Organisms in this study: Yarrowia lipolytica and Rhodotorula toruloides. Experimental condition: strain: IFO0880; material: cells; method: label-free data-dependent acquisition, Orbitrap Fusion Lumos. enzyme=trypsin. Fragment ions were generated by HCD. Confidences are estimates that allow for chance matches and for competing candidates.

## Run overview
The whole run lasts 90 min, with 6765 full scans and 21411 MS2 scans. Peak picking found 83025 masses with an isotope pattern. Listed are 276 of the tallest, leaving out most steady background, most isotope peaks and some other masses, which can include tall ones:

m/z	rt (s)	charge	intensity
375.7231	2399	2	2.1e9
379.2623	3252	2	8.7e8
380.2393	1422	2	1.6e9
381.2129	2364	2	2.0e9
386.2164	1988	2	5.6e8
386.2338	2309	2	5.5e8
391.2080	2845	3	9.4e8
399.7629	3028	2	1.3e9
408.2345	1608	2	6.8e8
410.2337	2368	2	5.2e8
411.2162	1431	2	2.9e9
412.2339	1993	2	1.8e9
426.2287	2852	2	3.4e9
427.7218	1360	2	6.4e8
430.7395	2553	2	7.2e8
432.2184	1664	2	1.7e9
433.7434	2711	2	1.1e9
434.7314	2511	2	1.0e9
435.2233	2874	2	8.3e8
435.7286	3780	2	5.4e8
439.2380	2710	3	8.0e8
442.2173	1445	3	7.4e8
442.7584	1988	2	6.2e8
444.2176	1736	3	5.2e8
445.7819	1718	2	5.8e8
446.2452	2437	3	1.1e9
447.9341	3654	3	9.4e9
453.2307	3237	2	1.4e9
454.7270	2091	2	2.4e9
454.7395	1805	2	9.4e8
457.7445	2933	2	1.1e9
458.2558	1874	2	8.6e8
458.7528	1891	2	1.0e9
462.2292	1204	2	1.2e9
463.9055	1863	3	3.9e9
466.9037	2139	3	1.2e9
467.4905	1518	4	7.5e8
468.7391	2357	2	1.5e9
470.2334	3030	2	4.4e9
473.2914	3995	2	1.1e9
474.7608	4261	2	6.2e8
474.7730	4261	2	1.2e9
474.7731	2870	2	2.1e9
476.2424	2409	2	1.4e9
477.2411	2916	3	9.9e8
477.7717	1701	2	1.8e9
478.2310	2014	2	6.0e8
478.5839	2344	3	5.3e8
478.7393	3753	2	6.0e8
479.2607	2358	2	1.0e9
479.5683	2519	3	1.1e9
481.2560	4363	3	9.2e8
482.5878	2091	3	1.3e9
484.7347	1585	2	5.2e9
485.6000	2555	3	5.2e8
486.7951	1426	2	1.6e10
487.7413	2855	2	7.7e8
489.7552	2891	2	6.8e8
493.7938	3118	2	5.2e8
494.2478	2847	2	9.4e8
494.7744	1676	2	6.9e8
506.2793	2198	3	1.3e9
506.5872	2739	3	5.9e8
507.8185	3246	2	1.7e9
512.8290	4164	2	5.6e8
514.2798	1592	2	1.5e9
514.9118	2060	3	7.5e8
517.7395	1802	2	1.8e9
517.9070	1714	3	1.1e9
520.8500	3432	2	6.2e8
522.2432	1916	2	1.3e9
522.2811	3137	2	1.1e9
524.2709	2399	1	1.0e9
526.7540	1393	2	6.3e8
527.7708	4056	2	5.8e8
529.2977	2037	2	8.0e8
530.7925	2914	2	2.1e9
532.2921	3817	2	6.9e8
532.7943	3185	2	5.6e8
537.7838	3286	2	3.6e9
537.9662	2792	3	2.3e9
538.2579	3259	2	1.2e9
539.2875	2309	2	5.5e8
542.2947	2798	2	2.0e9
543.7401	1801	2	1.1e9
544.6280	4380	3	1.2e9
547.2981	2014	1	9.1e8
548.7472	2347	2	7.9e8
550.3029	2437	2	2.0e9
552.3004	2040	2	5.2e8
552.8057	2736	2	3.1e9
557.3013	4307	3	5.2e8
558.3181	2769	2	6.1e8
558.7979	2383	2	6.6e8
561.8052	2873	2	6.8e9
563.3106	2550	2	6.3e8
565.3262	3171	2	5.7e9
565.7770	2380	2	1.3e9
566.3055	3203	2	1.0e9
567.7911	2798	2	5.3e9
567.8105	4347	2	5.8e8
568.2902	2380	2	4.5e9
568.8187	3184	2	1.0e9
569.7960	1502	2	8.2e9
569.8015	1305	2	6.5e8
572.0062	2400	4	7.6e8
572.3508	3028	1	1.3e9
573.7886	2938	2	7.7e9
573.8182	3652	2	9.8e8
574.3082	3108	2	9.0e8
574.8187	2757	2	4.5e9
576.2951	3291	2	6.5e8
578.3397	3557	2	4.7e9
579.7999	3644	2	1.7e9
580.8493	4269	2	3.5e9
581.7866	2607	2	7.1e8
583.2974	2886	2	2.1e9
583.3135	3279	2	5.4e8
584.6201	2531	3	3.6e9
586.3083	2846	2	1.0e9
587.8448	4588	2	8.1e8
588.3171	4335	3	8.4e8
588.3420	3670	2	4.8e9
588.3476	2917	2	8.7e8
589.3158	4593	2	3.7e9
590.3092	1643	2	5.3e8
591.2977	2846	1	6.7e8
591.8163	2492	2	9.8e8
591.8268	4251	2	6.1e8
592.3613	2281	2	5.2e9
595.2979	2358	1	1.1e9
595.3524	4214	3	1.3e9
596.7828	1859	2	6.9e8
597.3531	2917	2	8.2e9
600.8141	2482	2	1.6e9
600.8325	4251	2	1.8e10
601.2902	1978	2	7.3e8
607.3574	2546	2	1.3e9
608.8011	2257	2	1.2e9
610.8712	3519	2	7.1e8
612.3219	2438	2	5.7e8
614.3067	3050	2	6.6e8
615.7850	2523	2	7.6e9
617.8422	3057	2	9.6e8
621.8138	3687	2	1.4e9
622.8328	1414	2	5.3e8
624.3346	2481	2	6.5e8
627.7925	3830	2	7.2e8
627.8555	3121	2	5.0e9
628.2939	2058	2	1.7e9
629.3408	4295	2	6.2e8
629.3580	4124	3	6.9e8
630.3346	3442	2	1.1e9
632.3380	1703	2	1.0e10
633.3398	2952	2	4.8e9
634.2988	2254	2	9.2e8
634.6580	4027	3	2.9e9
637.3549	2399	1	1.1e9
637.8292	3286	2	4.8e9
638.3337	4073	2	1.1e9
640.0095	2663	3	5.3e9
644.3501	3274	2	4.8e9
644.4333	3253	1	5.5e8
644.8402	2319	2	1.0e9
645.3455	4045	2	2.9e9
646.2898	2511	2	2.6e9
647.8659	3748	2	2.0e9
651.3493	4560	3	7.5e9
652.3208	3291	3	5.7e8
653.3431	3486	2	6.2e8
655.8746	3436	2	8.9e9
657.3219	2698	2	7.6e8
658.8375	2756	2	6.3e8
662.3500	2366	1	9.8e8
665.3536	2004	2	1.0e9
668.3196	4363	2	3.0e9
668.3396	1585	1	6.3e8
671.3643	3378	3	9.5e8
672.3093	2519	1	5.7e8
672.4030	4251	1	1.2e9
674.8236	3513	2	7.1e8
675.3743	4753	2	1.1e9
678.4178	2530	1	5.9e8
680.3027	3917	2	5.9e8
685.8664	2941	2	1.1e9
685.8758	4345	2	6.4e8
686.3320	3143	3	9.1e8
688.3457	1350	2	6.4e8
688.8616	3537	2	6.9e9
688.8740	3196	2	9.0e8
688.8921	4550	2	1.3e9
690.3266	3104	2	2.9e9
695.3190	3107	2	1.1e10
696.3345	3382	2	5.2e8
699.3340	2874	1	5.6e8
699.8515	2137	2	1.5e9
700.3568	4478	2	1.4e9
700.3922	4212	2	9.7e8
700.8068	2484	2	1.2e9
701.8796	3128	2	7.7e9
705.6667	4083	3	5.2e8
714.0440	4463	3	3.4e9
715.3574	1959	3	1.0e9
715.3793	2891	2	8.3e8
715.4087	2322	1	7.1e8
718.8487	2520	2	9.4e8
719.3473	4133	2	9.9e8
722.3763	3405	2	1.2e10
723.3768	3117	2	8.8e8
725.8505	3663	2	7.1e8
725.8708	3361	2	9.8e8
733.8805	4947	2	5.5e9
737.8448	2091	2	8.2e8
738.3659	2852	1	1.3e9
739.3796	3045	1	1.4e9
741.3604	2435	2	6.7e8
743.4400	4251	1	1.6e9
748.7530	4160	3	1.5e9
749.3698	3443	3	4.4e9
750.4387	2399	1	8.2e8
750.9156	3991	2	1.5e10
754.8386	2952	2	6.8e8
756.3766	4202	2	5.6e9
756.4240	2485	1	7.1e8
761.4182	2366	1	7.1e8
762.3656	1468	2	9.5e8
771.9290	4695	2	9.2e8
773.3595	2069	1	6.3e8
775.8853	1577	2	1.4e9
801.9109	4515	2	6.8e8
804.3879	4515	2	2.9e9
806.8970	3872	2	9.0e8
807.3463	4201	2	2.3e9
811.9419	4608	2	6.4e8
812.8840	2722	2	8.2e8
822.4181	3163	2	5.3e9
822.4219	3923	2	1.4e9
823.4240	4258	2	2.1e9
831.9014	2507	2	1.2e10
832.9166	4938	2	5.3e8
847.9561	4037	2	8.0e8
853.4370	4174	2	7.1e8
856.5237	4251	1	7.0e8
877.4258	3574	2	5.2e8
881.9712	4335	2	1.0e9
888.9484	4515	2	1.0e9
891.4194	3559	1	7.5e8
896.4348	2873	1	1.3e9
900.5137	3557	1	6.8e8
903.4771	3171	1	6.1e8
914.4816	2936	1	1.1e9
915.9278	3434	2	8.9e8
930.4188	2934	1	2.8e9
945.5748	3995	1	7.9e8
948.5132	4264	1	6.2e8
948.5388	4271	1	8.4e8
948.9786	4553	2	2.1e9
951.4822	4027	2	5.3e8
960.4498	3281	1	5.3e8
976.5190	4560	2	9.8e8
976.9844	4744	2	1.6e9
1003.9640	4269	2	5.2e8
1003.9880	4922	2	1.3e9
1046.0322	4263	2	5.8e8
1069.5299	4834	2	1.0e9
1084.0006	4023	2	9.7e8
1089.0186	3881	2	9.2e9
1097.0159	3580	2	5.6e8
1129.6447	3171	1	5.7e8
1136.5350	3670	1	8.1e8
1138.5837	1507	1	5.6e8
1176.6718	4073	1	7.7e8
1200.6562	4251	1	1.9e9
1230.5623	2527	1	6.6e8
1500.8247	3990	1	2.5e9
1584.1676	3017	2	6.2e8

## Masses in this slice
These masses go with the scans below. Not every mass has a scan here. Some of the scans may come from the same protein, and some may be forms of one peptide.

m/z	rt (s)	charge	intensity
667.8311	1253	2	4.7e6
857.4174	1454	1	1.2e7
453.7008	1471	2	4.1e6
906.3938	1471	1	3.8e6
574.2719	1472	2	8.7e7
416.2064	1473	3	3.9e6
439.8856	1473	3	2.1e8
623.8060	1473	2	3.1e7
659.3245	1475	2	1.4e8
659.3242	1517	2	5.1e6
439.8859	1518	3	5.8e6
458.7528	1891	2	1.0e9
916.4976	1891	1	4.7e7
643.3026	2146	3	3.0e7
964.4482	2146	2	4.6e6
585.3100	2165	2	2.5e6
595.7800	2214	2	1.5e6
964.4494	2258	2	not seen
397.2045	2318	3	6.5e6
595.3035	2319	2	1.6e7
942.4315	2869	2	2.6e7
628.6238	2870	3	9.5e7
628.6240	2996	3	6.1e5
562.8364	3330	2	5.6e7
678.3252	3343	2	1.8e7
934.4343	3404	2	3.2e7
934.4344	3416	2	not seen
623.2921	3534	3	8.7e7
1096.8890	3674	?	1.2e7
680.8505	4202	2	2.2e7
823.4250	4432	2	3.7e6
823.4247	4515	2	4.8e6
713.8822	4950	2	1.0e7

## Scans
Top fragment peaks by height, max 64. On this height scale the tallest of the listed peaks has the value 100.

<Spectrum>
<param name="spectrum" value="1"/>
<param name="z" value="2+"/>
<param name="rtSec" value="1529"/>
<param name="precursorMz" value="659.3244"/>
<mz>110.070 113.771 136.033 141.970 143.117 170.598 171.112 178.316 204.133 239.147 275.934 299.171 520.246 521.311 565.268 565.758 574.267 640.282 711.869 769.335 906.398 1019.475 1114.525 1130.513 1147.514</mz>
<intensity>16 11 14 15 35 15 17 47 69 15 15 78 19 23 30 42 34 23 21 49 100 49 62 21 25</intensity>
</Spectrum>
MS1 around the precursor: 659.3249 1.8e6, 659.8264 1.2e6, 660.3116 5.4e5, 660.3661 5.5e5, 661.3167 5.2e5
Peak labels:
110.070: imm(H)
143.117: a2
171.112: b2
204.133: y2
299.171: b3
565.268: y10-H2O^2
565.758: y10-NH3^2
574.267: y10^2
640.282: y6
769.335: y7
906.398: y8
1019.475: y9
1114.525: b10
1130.513: y10-NH3
Sequence: AVQIHESAYDGK
Assignment confidence: 99%
Source protein: asparagine synthase (glutamine-hydrolyzing) (AAT19DRAFT_15137, A0A2T0A6F3)

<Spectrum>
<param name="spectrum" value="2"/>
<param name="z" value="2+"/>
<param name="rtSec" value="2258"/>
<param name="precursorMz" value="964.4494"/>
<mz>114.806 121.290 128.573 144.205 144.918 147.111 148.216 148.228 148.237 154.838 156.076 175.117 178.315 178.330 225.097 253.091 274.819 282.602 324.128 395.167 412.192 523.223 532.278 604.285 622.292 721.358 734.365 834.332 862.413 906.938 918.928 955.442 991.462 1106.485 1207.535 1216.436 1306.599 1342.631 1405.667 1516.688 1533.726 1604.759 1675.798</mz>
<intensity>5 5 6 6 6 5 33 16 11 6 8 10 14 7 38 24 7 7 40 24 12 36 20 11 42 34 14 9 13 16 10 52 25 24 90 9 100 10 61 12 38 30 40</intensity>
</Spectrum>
Peak labels:
175.117: y1
225.097: a2
253.091: b2
324.128: b3
395.167: b4
523.223: b5
532.278: y5
604.285: b6-H2O
622.292: b6
721.358: b7
734.365: y7
862.413: y8
906.938: y17^2
955.442: precursor-H2O^2
991.462: y9
1106.485: y10
1207.535: y11
1306.599: y12
1405.667: y13
1516.688: y14-NH3
1533.726: y14
1604.759: y15
1675.798: y16
Sequence: DHAAQVVTDEQMASAAQR
Assignment confidence: 99%
Source protein: asparagine synthase (glutamine-hydrolyzing) (AAT19DRAFT_15137, A0A2T0A6F3)

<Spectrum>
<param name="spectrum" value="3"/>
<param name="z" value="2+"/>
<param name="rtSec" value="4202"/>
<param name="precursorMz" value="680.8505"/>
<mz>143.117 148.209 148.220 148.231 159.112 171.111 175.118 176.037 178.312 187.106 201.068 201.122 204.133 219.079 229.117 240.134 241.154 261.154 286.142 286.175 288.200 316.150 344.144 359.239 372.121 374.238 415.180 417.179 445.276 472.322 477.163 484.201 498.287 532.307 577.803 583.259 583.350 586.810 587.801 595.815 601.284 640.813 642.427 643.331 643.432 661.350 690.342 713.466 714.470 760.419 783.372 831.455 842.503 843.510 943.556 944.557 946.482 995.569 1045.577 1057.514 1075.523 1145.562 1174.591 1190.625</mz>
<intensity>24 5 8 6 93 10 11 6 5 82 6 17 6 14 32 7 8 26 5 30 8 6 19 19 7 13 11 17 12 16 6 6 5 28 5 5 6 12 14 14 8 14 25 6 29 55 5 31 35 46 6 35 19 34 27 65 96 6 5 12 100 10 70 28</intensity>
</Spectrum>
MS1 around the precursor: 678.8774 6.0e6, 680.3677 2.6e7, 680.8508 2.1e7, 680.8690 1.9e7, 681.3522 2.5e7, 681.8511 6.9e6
Peak labels:
143.117: int AV-CO
159.112: a2
171.111: int AV
187.106: b2
201.122: int VE-CO
204.133: y2
229.117: int VE
261.154: y3
286.175: b3
316.150: int VES
344.144: int VED
374.238: y4
415.180: int VEDA
445.276: y5
532.307: y6
587.801: y12^2
601.284: b6
661.350: y7
760.419: y8
831.455: y9
946.482: y10
1057.514: y11-H2O
1075.523: y11
1174.591: y12
Sequence: SVVEDAVESALGGK
Assignment confidence: 99%
Source protein: Mediator complex subunit 16 C-terminal domain-containing protein (FGENESH: predicted gene_7.519, A0A0K3CHA9)

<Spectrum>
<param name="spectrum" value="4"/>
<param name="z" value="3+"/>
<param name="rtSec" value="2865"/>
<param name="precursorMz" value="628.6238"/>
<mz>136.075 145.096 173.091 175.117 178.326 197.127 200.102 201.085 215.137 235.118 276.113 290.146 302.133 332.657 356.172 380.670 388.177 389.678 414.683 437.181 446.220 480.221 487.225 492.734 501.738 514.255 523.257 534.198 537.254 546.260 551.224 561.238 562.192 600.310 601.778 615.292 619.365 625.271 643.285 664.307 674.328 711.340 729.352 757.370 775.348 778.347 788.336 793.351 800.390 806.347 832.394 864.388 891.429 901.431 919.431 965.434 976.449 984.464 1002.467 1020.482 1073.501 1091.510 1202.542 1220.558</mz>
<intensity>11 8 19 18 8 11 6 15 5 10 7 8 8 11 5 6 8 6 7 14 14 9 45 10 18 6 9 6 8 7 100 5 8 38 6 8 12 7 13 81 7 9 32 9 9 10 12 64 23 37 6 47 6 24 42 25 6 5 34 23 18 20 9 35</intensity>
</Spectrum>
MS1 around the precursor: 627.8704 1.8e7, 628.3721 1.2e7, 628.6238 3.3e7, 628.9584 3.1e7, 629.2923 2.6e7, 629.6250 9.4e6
Peak labels:
136.075: imm(Y)
145.096: int TA-CO
173.091: int TA
175.117: y1
197.127: int LT-H2O
201.085: int AE
215.137: int LT
235.118: int PH
276.113: y4^2
290.146: y2
302.133: int TAE
332.657: y5^2
388.177: y6-H2O^2
437.181: y3
480.221: b5
487.225: y4-CH4SO
501.738: b9-H2O^2
534.198: y4-NH3
537.254: b10-H2O^2
546.260: b10^2
551.224: y4
600.310: y5-CH4SO
601.778: b11-H2O^2
615.292: a6
625.271: b6-H2O
643.285: b6
664.307: y5
674.328: int PHYYL
729.352: y6-CH4SO
778.347: a7
788.336: b7-H2O
793.351: y6
800.390: y7-CH4SO
806.347: b7
864.388: y7
901.431: y8-CH4SO
919.431: b8
965.434: y8
1002.467: b9-H2O
1020.482: b9
1073.501: b10-H2O
1091.510: b10
1202.542: b11-H2O
1220.558: b11
Sequence: SGTPHYYLTAEINM[+15.9949]DR
Assignment confidence: 99%
Source protein: Acetyltransferase component of pyruvate dehydrogenase complex (RHTO0S_08e01816g, A0A061B0V2)

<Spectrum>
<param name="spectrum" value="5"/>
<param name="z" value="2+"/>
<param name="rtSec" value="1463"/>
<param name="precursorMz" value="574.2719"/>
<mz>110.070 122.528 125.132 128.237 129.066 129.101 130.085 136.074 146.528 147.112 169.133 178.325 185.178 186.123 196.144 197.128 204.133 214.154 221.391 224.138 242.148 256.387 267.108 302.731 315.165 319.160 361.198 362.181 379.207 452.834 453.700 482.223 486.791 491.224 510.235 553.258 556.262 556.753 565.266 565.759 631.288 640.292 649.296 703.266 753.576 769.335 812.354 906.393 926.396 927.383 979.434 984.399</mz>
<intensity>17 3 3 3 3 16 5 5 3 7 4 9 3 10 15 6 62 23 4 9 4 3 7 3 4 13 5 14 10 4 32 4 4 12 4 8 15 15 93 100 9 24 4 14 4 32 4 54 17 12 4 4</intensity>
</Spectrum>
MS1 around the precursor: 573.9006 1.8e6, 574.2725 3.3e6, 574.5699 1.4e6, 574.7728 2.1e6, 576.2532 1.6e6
Compared with scan 1, this peptide measures about 170.11 Da lighter. Shared peaks include scan 1's y2, y6, y7 and y8.
Peak labels:
110.070: imm(H)
129.101: y1-H2O
130.085: y1-NH3
136.074: imm(Y)
147.112: y1
186.123: y2-H2O
204.133: y2
214.154: a2
224.138: b2-H2O
242.148: b2
267.108: int HE
319.160: y3
361.198: b3-H2O
362.181: b3-NH3
379.207: b3
453.700: y8^2
482.223: y4
491.224: b4-NH3
510.235: y9^2
553.258: y5
565.266: precursor-H2O^2
565.759: precursor-NH3^2
640.292: y6
649.296: b6-NH3
769.335: y7
812.354: b7-NH3
906.393: y8
926.396: b8-H2O
927.383: b8-NH3
984.399: b9-NH3
Sequence: QIHESAYDGK
Assignment confidence: 99%
Source protein: asparagine synthase (glutamine-hydrolyzing) (AAT19DRAFT_15137, A0A2T0A6F3)

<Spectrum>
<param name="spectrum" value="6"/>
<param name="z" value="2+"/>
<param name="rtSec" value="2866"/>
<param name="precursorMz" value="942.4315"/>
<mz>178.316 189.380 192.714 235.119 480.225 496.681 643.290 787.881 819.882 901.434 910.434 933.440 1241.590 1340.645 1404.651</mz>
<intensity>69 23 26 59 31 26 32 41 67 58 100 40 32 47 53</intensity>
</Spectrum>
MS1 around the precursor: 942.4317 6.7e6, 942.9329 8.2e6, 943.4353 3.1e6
Peak labels:
235.119: int PH
480.225: b5
643.290: b6
819.882: y13^2
901.434: b8-H2O
910.434: precursor-CH4SO^2
933.440: precursor-H2O^2
1241.590: y10
1404.651: y11
Sequence: SGTPHYYLTAEINM[+15.9949]DR
Assignment confidence: 60%
Could also be: anything else [40%]
Source protein: Acetyltransferase component of pyruvate dehydrogenase complex (RHTO0S_08e01816g, A0A061B0V2), if the peptide is right

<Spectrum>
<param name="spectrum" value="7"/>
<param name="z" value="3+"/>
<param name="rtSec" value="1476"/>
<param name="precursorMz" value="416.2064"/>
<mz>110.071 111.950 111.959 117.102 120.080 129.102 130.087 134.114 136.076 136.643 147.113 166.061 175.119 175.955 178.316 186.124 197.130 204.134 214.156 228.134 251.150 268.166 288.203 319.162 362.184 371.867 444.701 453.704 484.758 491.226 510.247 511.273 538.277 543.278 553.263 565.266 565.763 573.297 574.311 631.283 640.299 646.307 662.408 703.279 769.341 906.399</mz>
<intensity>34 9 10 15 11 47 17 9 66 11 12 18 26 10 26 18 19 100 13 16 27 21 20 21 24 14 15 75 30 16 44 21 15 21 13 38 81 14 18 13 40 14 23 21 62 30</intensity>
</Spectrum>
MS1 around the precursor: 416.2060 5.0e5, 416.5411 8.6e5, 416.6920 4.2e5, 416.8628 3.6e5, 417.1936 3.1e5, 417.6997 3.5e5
Against scan 1, the neutral mass is about 71.04 Da lighter. Recurring here: that scan's y2, y7 and y8. Moved by the same mass: scan 1's b3 to 228.134 (b2 here).
Peak labels:
110.071: imm(H)
129.102: y1-H2O
130.087: y1-NH3
136.076: imm(Y)
147.113: y1
186.124: y2-H2O
204.134: y2
228.134: b2
251.150: int IH
319.162: y3
444.701: y8-H2O^2
453.704: y8^2
510.247: y9^2
553.263: y5
565.266: y10-H2O^2
565.763: y10-NH3^2
640.299: y6
769.341: y7
906.399: y8
Sequence: VQIHESAYDGK
Assignment confidence: 99%
Source protein: asparagine synthase (glutamine-hydrolyzing) (AAT19DRAFT_15137, A0A2T0A6F3)

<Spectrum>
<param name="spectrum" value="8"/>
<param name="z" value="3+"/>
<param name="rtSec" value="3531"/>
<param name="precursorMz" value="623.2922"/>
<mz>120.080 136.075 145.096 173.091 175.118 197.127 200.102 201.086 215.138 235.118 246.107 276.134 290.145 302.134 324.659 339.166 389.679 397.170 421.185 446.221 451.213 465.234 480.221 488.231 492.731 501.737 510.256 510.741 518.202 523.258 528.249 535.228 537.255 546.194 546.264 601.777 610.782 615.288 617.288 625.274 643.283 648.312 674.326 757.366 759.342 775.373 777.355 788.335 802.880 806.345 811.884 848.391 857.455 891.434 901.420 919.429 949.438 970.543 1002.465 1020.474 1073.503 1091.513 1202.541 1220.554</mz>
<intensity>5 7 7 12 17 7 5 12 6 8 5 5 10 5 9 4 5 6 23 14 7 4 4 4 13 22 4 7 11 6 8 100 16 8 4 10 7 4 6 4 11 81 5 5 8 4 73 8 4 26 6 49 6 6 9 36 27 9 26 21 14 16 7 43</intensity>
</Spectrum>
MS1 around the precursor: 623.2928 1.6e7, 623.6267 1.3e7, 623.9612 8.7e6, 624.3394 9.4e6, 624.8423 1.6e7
Compared with scan 4, the neutral mass is about 15.99 Da lighter. Recurring here: that scan's b7, b8, b9, b10, b10^2, b11, y1 and y2. Moved by the same mass, divided by the ion's charge: scan 4's y3 to 421.185, y4 to 535.228, y5 to 648.312, y5^2 to 324.659, y6 to 777.355.
Peak labels:
136.075: imm(Y)
145.096: int TA-CO
173.091: int TA
175.118: y1
197.127: int LT-H2O
201.086: int AE
215.138: int LT
235.118: int PH
246.107: b3
290.145: y2
302.134: int TAE
324.659: y5^2
421.185: y3
451.213: b8-H2O^2
480.221: b5
501.737: b9-H2O^2
510.741: b9^2
518.202: y4-NH3
535.228: y4
537.255: b10-H2O^2
546.264: b10^2
601.777: b11-H2O^2
610.782: b11^2
615.288: a6
617.288: precursor-H2O^3
625.274: b6-H2O
643.283: b6
648.312: y5
674.326: int PHYYL
759.342: y6-H2O
775.373: int PHYYLT
777.355: y6
788.335: b7-H2O
802.880: y13-H2O^2
806.345: b7
811.884: y13^2
848.391: y7
891.434: a8
901.420: b8-H2O
919.429: b8
949.438: y8
1002.465: b9-H2O
1020.474: b9
1073.503: b10-H2O
1091.513: b10
1202.541: b11-H2O
1220.554: b11
Sequence: SGTPHYYLTAEINMDR
Assignment confidence: 99%
Source protein: Acetyltransferase component of pyruvate dehydrogenase complex (RHTO0S_08e01816g, A0A061B0V2)

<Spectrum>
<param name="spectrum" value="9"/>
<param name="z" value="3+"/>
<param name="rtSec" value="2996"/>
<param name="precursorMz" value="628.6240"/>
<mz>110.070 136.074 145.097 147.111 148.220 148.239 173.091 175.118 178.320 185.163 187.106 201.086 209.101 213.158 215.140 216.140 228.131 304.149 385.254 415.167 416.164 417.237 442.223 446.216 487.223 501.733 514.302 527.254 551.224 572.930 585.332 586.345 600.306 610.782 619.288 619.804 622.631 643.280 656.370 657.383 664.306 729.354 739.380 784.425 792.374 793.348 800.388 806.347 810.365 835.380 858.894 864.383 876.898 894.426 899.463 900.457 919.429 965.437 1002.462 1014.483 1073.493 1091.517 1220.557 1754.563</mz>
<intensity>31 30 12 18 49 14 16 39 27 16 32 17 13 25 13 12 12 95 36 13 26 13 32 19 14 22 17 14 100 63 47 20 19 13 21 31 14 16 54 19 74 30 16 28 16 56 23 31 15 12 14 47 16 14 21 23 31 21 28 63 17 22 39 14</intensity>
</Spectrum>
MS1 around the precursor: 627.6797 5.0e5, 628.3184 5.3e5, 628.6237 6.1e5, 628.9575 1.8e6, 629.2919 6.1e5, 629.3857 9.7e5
The same precursor as scan 4, but 2 min later. Recurring here: scan 4's b10, b11, y1, y4, y5, y6, y7 and y8.
Peak labels:
110.070: imm(H)
136.074: imm(Y)
175.118: y1
487.223: y4-CH4SO
501.733: b9-H2O^2
551.224: y4
600.306: y5-CH4SO
610.782: b11^2
643.280: b6
664.306: y5
729.354: y6-CH4SO
793.348: y6
800.388: y7-CH4SO
806.347: b7
864.383: y7
919.429: b8
965.437: y8
1002.462: b9-H2O
1073.493: b10-H2O
1091.517: b10
1220.557: b11
Sequence: SGTPHYYLTAEINM[+15.9949]DR
Assignment confidence: 99%
Source protein: Acetyltransferase component of pyruvate dehydrogenase complex (RHTO0S_08e01816g, A0A061B0V2)

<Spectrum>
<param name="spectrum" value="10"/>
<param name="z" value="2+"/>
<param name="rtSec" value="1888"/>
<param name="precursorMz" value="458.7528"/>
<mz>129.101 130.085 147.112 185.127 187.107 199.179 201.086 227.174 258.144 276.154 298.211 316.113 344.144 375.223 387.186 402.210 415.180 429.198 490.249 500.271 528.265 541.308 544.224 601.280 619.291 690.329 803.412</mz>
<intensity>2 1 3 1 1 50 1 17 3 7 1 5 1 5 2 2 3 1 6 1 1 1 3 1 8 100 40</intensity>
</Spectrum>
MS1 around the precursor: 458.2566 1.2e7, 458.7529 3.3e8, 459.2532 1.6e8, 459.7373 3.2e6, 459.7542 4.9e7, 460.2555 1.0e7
Peak labels:
129.101: y1-H2O
130.085: y1-NH3
147.112: y1
185.127: int LA
199.179: a2
201.086: int AE
227.174: b2
258.144: y2-H2O
276.154: y2
298.211: b3
316.113: int AED
344.144: int EDV
375.223: y3
402.210: y7^2
415.180: int AEDV
429.198: int LAED
490.249: y4
601.280: y5-H2O
619.291: y5
690.329: y6
803.412: y7
Sequence: ILAEDVEK
Assignment confidence: 99%
Source protein: Acetyltransferase component of pyruvate dehydrogenase complex (RHTO0S_08e01816g, A0A061B0V2)

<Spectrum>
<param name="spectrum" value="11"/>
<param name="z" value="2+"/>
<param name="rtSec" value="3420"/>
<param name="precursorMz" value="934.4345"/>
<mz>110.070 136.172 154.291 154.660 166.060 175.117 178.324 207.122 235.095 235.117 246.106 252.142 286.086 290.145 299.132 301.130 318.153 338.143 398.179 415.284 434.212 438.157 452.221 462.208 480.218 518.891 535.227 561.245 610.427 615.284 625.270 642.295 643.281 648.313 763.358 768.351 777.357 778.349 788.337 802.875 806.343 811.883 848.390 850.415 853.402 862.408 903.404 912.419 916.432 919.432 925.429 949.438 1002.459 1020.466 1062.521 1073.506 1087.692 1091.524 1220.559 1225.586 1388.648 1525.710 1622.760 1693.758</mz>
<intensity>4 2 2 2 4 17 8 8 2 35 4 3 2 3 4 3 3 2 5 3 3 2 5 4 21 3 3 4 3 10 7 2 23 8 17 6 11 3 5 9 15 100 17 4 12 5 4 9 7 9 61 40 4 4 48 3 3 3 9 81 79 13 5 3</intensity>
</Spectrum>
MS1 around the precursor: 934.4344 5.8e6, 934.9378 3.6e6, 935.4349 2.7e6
The same neutral mass as scan 8, at another charge, but 2 min earlier. Shared peaks include scan 8's y1, y2, y4, y5, y6, y7, y8 and y13^2.
Peak labels:
110.070: imm(H)
175.117: y1
207.122: int PH-CO
235.117: int PH
246.106: b3
290.145: y2
301.130: int HY
398.179: int PHY
452.221: a5
462.208: b5-H2O
480.218: b5
535.227: y4
561.245: int PHYY
615.284: a6
625.270: b6-H2O
643.281: b6
648.313: y5
763.358: y12^2
777.357: y6
778.349: a7
788.337: b7-H2O
802.875: y13-H2O^2
806.343: b7
811.883: y13^2
848.390: y7
853.402: y14-H2O^2
862.408: y14^2
919.432: b8
925.429: precursor-H2O^2
949.438: y8
1002.459: b9-H2O
1020.466: b9
1062.521: y9
1073.506: b10-H2O
1091.524: b10
1220.559: b11
1225.586: y10
1388.648: y11
1525.710: y12
1622.760: y13
1693.758: b15
Sequence: SGTPHYYLTAEINMDR
Assignment confidence: 99%
Source protein: Acetyltransferase component of pyruvate dehydrogenase complex (RHTO0S_08e01816g, A0A061B0V2)

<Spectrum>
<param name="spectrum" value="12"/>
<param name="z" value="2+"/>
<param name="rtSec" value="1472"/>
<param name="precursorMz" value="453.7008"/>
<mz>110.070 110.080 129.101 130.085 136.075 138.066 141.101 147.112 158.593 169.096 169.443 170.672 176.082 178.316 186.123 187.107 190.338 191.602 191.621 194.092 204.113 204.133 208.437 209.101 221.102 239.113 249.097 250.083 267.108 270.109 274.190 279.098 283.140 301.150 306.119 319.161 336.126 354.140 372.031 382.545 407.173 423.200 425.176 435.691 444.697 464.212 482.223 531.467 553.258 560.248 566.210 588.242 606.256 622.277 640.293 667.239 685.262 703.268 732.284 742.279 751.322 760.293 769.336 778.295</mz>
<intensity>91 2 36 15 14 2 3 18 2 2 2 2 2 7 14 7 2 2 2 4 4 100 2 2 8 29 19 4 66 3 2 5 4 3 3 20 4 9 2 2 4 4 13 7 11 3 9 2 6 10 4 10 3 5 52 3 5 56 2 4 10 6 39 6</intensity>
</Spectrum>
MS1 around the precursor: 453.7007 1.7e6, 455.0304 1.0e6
Against scan 5, the neutral mass is about 241.14 Da lighter. The two peak together, so the shorter may have broken off the longer in the ion source. The peaks in common include scan 5's y1, y2, y3, y4, y5, y6 and y7.
Peak labels:
110.070: imm(H)
129.101: y1-H2O
130.085: y1-NH3
136.075: imm(Y)
147.112: y1
186.123: y2-H2O
187.107: y2-NH3
204.133: y2
239.113: a2
249.097: b2-H2O
267.108: b2
279.098: int YD
301.150: y3-H2O
319.161: y3
336.126: b3-H2O
354.140: b3
425.176: b4
444.697: precursor-H2O^2
464.212: y4-H2O
482.223: y4
553.258: y5
560.248: a5
588.242: b5
622.277: y6-H2O
640.293: y6
685.262: b6-H2O
703.268: b6
742.279: b7-H2O
751.322: y7-H2O
760.293: b7
769.336: y7
Sequence: HESAYDGK
Assignment confidence: 99%
Source protein: asparagine synthase (glutamine-hydrolyzing) (AAT19DRAFT_15137, A0A2T0A6F3)

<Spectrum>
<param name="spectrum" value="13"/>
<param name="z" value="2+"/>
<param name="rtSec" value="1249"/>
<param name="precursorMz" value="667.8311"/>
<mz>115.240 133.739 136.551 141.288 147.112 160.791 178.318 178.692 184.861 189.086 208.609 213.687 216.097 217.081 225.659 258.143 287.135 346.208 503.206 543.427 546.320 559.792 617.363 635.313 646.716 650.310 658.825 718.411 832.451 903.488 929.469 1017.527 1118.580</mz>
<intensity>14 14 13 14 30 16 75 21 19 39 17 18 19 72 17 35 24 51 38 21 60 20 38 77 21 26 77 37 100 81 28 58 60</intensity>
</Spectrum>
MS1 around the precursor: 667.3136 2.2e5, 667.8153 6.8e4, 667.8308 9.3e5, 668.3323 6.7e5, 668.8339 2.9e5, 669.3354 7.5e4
Peak labels:
147.112: y1
189.086: a2
216.097: int TN
217.081: b2
258.143: y2-NH3
287.135: int TNA
346.208: y3
503.206: b5
546.320: y5
559.792: y11^2
617.363: y6
658.825: precursor-H2O^2
718.411: y7
832.451: y8
903.488: y9
1017.527: y10
1118.580: y11
Sequence: SETNANTASLAQK
Assignment confidence: 99%
Source protein: Zinc finger Mcm10/DnaG-type domain-containing protein (AAT19DRAFT_10532, A0A2S9ZZ15)

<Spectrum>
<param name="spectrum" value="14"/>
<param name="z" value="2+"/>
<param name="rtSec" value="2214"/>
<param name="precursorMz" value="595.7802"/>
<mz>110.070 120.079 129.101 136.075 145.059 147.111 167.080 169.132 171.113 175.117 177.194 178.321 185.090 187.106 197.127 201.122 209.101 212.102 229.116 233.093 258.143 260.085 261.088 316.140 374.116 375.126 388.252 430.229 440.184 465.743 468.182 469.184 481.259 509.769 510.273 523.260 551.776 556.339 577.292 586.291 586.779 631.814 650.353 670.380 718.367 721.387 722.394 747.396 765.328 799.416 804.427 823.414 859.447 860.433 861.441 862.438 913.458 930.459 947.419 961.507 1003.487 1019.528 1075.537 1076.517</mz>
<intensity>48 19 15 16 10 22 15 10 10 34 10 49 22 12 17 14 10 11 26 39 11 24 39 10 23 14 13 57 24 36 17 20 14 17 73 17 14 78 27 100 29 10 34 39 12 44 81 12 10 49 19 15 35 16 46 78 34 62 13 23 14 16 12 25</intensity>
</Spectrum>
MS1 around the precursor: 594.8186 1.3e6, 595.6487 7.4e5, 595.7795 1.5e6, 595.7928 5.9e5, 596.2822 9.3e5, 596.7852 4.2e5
Peak labels:
129.101: y1-H2O
147.111: y1
233.093: a2
258.143: y2-NH3
261.088: b2
374.116: b3-H2O
375.126: int MEN
388.252: y3
556.339: y5
670.380: y6
799.416: y7
930.459: y8
Sequence: EMMENPALQK
Assignment confidence: 99%
Source protein: 3'-5' exonuclease domain-containing protein (AAT19DRAFT_14967, A0A2T0A9C9)

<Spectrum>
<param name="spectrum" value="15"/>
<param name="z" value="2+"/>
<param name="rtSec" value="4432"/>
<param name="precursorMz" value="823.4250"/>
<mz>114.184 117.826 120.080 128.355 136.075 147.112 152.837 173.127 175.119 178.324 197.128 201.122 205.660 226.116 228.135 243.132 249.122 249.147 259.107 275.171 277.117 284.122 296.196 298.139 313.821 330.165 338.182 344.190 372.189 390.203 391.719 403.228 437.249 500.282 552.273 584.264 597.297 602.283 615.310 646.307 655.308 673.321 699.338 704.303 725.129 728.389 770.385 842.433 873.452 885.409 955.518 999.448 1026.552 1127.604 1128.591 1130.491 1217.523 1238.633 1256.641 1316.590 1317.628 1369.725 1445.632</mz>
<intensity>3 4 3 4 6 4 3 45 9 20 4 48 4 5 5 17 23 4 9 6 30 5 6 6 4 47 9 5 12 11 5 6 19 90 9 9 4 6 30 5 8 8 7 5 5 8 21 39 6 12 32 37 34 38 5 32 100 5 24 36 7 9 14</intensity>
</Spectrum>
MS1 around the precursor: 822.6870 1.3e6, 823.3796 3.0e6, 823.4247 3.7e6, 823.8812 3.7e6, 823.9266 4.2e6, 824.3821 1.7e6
Peak labels:
120.080: imm(F)
147.112: y1
226.116: int PQ
228.135: int LN
243.132: int LE
249.122: a2
259.107: b2-H2O
275.171: y2
277.117: b2
372.189: b3-H2O
390.203: b3
403.228: y3
500.282: y4
597.297: y5-H2O
602.283: b5-H2O
615.310: y5
673.321: b6-H2O
728.389: y6
842.433: y7
955.518: y8
1026.552: y9
1127.604: y10
1238.633: y11-H2O
1256.641: y11
1369.725: y12
Sequence: EFLETALNIDPQQK
Assignment confidence: 99%
Source protein: asparagine synthase (glutamine-hydrolyzing) (AAT19DRAFT_15137, A0A2T0A6F3)
Likely also present: SLEVSMNDAFDVYR/2 at m/z 823.38, with y1 175.119, b2 201.122, b3 330.165, y2 338.182, y3 437.249, y4 552.273, y6 770.385, y7 885.409, y8 999.448, y9 1130.491, y10 1217.523, y11 1316.590, y12 1445.632

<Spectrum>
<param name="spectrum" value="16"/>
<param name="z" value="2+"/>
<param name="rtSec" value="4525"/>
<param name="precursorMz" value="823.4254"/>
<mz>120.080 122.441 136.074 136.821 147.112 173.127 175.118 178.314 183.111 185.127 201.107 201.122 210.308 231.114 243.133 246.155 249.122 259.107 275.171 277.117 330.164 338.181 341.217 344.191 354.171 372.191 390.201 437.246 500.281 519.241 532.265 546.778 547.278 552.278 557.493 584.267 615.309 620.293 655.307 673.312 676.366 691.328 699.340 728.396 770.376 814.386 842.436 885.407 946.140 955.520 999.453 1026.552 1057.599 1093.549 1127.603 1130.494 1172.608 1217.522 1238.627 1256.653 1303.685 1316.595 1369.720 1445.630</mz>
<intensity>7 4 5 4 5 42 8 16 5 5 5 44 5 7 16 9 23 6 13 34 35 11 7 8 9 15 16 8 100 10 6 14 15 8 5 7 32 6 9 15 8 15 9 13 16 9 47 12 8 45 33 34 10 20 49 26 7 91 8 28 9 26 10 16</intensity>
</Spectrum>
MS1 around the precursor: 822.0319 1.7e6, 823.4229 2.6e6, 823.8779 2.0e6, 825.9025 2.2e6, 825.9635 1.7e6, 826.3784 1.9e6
Same precursor as scan 15, but 2 min later. Shared peaks include that scan's y5, y6, y7, y8, y9, y10, y11 and y12.
Peak labels:
120.080: imm(F)
147.112: y1
185.127: int AL
243.133: int LE
249.122: a2
259.107: b2-H2O
275.171: y2
277.117: b2
341.217: int LNI
372.191: b3-H2O
390.201: b3
500.281: y4
519.241: b4
615.309: y5
620.293: b5
673.312: b6-H2O
676.366: y12-H2O^2
691.328: b6
728.396: y6
842.436: y7
955.520: y8
1026.552: y9
1127.603: y10
1238.627: y11-H2O
1256.653: y11
1369.720: y12
Sequence: EFLETALNIDPQQK
Assignment confidence: 99%
Source protein: asparagine synthase (glutamine-hydrolyzing) (AAT19DRAFT_15137, A0A2T0A6F3)
Likely also present: SLEVSMNDAFDVYR/2 at m/z 823.38, with y1 175.118, b2 201.122, b3 330.164, y2 338.181, y4 552.278, y5 699.340, y6 770.376, y7 885.407, y8 999.453, y9 1130.494, y10 1217.522, y11 1316.595, y12 1445.630

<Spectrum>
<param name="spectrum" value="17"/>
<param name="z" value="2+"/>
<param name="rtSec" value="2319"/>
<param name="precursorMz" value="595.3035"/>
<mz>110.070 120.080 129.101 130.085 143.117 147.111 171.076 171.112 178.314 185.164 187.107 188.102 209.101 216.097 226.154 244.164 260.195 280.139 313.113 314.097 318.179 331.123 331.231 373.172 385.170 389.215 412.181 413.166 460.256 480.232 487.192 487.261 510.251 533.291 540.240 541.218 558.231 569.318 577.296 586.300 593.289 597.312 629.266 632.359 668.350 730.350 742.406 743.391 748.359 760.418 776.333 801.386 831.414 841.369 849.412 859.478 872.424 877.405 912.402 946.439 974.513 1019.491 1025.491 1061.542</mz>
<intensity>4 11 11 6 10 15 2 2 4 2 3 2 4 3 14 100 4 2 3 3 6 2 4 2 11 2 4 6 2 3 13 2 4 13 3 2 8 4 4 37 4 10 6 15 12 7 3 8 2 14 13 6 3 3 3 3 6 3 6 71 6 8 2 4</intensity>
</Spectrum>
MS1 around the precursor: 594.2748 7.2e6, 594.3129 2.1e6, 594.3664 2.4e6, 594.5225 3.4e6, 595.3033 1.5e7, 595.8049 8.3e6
Peak labels:
110.070: imm(H)
120.080: imm(F)
129.101: y1-H2O
130.085: y1-NH3
143.117: a2
147.111: y1
171.112: b2
209.101: int AH
226.154: y2-H2O
244.164: y2
280.139: int AAH
318.179: b3
389.215: b4
460.256: b5
487.192: int HAYD
510.251: y9^2
569.318: a6
586.300: precursor-H2O^2
593.289: y5
597.312: b6
668.350: b7
730.350: y6
801.386: y7
831.414: b8
872.424: y8
946.439: b9
1019.491: y9
1025.491: b10-H2O
Sequence: GIFAAHAYDPK
Assignment confidence: 99%
Source protein: asparagine synthase (glutamine-hydrolyzing) (AAT19DRAFT_15137, A0A2T0A6F3)

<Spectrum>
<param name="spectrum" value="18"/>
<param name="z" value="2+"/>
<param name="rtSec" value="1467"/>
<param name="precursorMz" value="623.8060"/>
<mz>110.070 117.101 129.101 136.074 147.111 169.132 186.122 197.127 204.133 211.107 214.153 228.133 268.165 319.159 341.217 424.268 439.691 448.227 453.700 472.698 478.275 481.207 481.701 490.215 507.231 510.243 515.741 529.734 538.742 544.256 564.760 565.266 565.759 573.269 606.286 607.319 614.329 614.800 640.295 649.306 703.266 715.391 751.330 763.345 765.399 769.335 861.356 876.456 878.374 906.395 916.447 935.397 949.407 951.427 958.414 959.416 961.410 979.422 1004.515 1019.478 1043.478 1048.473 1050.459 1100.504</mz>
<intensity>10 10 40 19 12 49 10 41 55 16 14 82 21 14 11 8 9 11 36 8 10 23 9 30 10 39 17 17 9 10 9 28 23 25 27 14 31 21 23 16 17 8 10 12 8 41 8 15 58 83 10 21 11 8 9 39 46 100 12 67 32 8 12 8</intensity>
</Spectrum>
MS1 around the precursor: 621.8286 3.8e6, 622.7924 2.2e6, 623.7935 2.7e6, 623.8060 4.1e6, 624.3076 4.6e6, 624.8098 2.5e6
Same neutral mass as scan 7, at another charge and at about the same time. Recurring here: scan 7's y1, y2, y3, y6, y7, y8, y8^2 and y9^2.
Peak labels:
110.070: imm(H)
129.101: y1-H2O
136.074: imm(Y)
147.111: y1
186.122: y2-H2O
204.133: y2
211.107: b2-NH3
228.133: b2
319.159: y3
341.217: b3
453.700: y8^2
478.275: b4
510.243: y9^2
565.266: y10-H2O^2
565.759: y10-NH3^2
607.319: b5
614.800: precursor-H2O^2
640.295: y6
751.330: y7-H2O
765.399: b7
769.335: y7
906.395: y8
1019.478: y9
1043.478: b9
1100.504: b10
Sequence: VQIHESAYDGK
Assignment confidence: 99%
Source protein: asparagine synthase (glutamine-hydrolyzing) (AAT19DRAFT_15137, A0A2T0A6F3)

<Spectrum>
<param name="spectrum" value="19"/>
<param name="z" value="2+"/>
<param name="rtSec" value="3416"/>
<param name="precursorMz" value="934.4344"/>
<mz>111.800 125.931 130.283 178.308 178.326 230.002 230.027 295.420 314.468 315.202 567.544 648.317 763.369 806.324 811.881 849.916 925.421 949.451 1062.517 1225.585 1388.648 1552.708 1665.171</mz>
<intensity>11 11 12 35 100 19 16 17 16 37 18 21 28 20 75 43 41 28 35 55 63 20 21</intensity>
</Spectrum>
Same precursor as scan 11 and at about the same time. Shared peaks include that scan's y5, y8, y9, y10, y11, y12^2 and y13^2.
Peak labels:
648.317: y5
763.369: y12^2
811.881: y13^2
925.421: precursor-H2O^2
949.451: y8
1062.517: y9
1225.585: y10
1388.648: y11
Sequence: SGTPHYYLTAEINMDR
Assignment confidence: 90%
Source protein: Acetyltransferase component of pyruvate dehydrogenase complex (RHTO0S_08e01816g, A0A061B0V2)

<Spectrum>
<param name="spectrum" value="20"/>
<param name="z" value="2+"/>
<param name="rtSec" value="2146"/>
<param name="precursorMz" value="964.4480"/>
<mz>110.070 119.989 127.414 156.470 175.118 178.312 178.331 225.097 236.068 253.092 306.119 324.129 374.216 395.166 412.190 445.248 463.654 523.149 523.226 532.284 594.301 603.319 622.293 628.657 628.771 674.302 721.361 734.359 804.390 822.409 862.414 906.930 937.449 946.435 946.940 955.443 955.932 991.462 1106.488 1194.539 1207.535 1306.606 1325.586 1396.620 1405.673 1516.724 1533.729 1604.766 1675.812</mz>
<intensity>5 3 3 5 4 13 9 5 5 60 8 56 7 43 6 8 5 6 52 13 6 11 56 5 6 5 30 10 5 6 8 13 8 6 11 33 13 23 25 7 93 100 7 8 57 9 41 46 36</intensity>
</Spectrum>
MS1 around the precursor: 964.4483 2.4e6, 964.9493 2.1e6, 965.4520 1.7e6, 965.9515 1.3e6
Same precursor as scan 2, but 2 min earlier. Shared peaks include scan 2's y10, y11, y12, y13, y14, y15, y16 and y17^2.
Peak labels:
110.070: imm(H)
175.118: y1
225.097: a2
253.092: b2
306.119: b3-H2O
324.129: b3
374.216: y3
395.166: b4
445.248: y4
523.226: b5
532.284: y5
594.301: a6
603.319: y6
622.293: b6
721.361: b7
734.359: y7
804.390: b8-H2O
822.409: b8
862.414: y8
906.930: y17^2
955.443: precursor-H2O^2
955.932: precursor-NH3^2
991.462: y9
1106.488: y10
1194.539: b11
1207.535: y11
1306.606: y12
1325.586: b12
1396.620: b13
1405.673: y13
1533.729: y14
1604.766: y15
1675.812: y16
Sequence: DHAAQVVTDEQMASAAQR
Assignment confidence: 99%
Source protein: asparagine synthase (glutamine-hydrolyzing) (AAT19DRAFT_15137, A0A2T0A6F3)

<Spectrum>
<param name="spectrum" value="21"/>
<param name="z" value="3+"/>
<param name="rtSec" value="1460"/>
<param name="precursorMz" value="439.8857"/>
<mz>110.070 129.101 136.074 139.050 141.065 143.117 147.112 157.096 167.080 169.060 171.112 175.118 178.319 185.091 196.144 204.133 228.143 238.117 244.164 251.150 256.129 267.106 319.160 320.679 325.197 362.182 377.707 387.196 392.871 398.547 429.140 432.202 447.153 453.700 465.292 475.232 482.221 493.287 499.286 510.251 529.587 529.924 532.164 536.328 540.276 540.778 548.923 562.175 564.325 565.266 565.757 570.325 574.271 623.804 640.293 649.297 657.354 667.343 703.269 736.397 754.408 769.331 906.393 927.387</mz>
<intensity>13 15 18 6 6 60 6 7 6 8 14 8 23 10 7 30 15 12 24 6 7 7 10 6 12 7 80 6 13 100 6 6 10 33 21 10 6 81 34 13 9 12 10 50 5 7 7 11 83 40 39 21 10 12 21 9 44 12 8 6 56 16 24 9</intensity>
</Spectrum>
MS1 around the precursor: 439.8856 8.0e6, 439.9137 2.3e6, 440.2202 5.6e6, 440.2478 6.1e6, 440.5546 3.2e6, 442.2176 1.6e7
The same neutral mass as scan 1, at another charge. Recurring here: scan 1's b2, y2, y6, y7, y8 and y10^2.
Peak labels:
110.070: imm(H)
129.101: y1-H2O
136.074: imm(Y)
143.117: a2
147.112: y1
171.112: b2
204.133: y2
319.160: y3
453.700: y8^2
482.221: y4
565.266: y10-H2O^2
565.757: y10-NH3^2
574.271: y10^2
623.804: y11^2
640.293: y6
769.331: y7
906.393: y8
Sequence: AVQIHESAYDGK
Assignment confidence: 99%
Source protein: asparagine synthase (glutamine-hydrolyzing) (AAT19DRAFT_15137, A0A2T0A6F3)
Likely also present: RAPPAAPSAPSAPK/3 at m/z 439.91, with b2 228.143, y2 244.164, b3 325.197, b5 493.287, y5 499.286, b6 564.325, y6 570.325, y7 657.354, y8 754.408

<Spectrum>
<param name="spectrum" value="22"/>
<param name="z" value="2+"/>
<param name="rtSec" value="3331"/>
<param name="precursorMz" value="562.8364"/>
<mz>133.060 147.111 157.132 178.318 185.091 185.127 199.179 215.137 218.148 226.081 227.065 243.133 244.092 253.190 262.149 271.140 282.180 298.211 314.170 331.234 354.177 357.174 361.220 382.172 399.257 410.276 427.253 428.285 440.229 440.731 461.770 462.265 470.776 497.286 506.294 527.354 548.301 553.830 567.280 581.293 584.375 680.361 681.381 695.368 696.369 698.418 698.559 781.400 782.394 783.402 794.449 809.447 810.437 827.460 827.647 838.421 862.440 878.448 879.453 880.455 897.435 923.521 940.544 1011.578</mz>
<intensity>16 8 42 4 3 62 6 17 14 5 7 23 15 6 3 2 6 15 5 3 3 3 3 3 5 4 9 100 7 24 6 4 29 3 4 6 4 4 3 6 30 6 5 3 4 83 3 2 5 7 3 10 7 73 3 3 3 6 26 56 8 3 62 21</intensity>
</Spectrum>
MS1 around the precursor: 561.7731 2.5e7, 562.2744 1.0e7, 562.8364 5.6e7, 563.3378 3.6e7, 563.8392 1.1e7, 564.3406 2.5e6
Peak labels:
147.111: y1
157.132: a2
185.127: b2
215.137: int LE-CO
218.148: y2
226.081: int EN-H2O
243.133: int LE
244.092: int EN
271.140: int NGV
282.180: int PLA
298.211: b3
314.170: int ALE
331.234: y3
357.174: int LEN
399.257: a4
410.276: y4-H2O
427.253: b4
428.285: y4
461.770: y9-H2O^2
462.265: y9-NH3^2
470.776: y9^2
497.286: y10-H2O^2
506.294: y10^2
527.354: y5
553.830: precursor-H2O^2
581.293: b6-NH3
584.375: y6
680.361: b7-NH3
698.418: y7
809.447: y8-H2O
810.437: y8-NH3
827.460: y8
923.521: y9-NH3
940.544: y9
1011.578: y10
Sequence: LALENGVPLAK
Assignment confidence: 99%
Source protein: Acetyltransferase component of pyruvate dehydrogenase complex (RHTO0S_08e01816g, A0A061B0V2)

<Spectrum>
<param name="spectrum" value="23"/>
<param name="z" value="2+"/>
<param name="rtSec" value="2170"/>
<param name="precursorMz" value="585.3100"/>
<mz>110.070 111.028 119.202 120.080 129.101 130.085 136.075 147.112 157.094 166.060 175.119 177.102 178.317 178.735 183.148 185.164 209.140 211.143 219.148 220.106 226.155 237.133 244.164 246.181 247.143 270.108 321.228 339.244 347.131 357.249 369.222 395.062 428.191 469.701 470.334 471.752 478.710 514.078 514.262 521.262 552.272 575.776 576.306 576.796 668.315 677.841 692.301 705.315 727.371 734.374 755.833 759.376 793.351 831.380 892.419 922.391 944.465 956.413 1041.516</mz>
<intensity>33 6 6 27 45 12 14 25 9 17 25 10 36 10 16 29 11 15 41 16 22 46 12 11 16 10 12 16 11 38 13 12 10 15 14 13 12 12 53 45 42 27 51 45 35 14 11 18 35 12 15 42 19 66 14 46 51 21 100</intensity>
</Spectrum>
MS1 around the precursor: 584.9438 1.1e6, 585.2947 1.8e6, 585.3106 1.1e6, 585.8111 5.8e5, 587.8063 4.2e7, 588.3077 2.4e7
Peak labels:
136.075: imm(Y)
175.119: y1
226.155: b2
321.228: b3-H2O
369.222: y3
521.262: y8^2
576.306: precursor-H2O^2
576.796: precursor-NH3^2
668.315: y5
831.380: y6
944.465: y7
1041.516: y8
Sequence: KPLYC[+125.0477]APPR
Assignment confidence: 99%
Source protein: Mediator complex subunit 16 C-terminal domain-containing protein (FGENESH: predicted gene_7.519, A0A0K3CHA9)

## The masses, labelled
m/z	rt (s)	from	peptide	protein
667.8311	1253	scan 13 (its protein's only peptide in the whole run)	SETNANTASLAQK	Zinc finger Mcm10/DnaG-type domain-containing protein (A0A2S9ZZ15) (rests on one peptide)
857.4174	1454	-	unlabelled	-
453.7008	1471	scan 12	HESAYDGK	asparagine synthase (glutamine-hydrolyzing) (A0A2T0A6F3)
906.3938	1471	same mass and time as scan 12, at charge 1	HESAYDGK	asparagine synthase (glutamine-hydrolyzing) (A0A2T0A6F3)
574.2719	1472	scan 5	QIHESAYDGK	asparagine synthase (glutamine-hydrolyzing) (A0A2T0A6F3)
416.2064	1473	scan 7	VQIHESAYDGK	asparagine synthase (glutamine-hydrolyzing) (A0A2T0A6F3)
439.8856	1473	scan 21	AVQIHESAYDGK	asparagine synthase (glutamine-hydrolyzing) (A0A2T0A6F3)
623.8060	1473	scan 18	VQIHESAYDGK	asparagine synthase (glutamine-hydrolyzing) (A0A2T0A6F3)
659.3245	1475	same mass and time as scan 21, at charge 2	AVQIHESAYDGK	asparagine synthase (glutamine-hydrolyzing) (A0A2T0A6F3)
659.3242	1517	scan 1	AVQIHESAYDGK	asparagine synthase (glutamine-hydrolyzing) (A0A2T0A6F3)
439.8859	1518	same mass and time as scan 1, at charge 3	AVQIHESAYDGK	asparagine synthase (glutamine-hydrolyzing) (A0A2T0A6F3)
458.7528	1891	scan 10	ILAEDVEK	Acetyltransferase component of pyruvate dehydrogenase complex (A0A061B0V2)
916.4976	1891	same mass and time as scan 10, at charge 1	ILAEDVEK	Acetyltransferase component of pyruvate dehydrogenase complex (A0A061B0V2)
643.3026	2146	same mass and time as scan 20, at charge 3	DHAAQVVTDEQMASAAQR	asparagine synthase (glutamine-hydrolyzing) (A0A2T0A6F3)
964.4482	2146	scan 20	DHAAQVVTDEQMASAAQR	asparagine synthase (glutamine-hydrolyzing) (A0A2T0A6F3)
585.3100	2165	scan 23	KPLYC[+125.0477]APPR	Mediator complex subunit 16 C-terminal domain-containing protein (A0A0K3CHA9)
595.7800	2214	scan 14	EMMENPALQK	3'-5' exonuclease domain-containing protein (A0A2T0A9C9)
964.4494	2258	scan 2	DHAAQVVTDEQMASAAQR	asparagine synthase (glutamine-hydrolyzing) (A0A2T0A6F3)
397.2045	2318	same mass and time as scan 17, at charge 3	GIFAAHAYDPK	asparagine synthase (glutamine-hydrolyzing) (A0A2T0A6F3)
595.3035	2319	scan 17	GIFAAHAYDPK	asparagine synthase (glutamine-hydrolyzing) (A0A2T0A6F3)
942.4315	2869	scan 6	SGTPHYYLTAEINM[+15.9949]DR (uncertain)	Acetyltransferase component of pyruvate dehydrogenase complex (A0A061B0V2), if the peptide is right
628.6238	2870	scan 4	SGTPHYYLTAEINM[+15.9949]DR	Acetyltransferase component of pyruvate dehydrogenase complex (A0A061B0V2)
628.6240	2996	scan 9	SGTPHYYLTAEINM[+15.9949]DR	Acetyltransferase component of pyruvate dehydrogenase complex (A0A061B0V2)
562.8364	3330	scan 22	LALENGVPLAK	Acetyltransferase component of pyruvate dehydrogenase complex (A0A061B0V2)
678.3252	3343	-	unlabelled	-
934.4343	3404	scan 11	SGTPHYYLTAEINMDR	Acetyltransferase component of pyruvate dehydrogenase complex (A0A061B0V2)
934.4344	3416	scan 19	SGTPHYYLTAEINMDR	Acetyltransferase component of pyruvate dehydrogenase complex (A0A061B0V2)
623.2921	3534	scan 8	SGTPHYYLTAEINMDR	Acetyltransferase component of pyruvate dehydrogenase complex (A0A061B0V2)
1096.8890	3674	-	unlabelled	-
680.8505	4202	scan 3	SVVEDAVESALGGK	Mediator complex subunit 16 C-terminal domain-containing protein (A0A0K3CHA9)
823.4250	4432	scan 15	EFLETALNIDPQQK	asparagine synthase (glutamine-hydrolyzing) (A0A2T0A6F3)
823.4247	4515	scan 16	EFLETALNIDPQQK	asparagine synthase (glutamine-hydrolyzing) (A0A2T0A6F3)
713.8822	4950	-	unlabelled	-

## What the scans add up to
- Scans 1, 2, 5, 7, 12, 15, 16, 17, 18, 20 and 21: 7 peptides of asparagine synthase (glutamine-hydrolyzing) (AAT19DRAFT_15137, A0A2T0A6F3). These scans cover residues 3-13, 446-459, 523-540 and 590-601 of its 605 residues.
- Scans 3 and 23: 2 peptides of Mediator complex subunit 16 C-terminal domain-containing protein (FGENESH: predicted gene_7.519, A0A0K3CHA9). These scans cover residues 237-245 and 1039-1052 of its 1202 residues.
- Scans 4, 8, 9, 10, 11, 19 and 22: 3 peptides of Acetyltransferase component of pyruvate dehydrogenase complex (RHTO0S_08e01816g, A0A061B0V2). These scans cover residues 281-291, 301-308 and 358-373 of its 578 residues. Scan 6 may belong here too.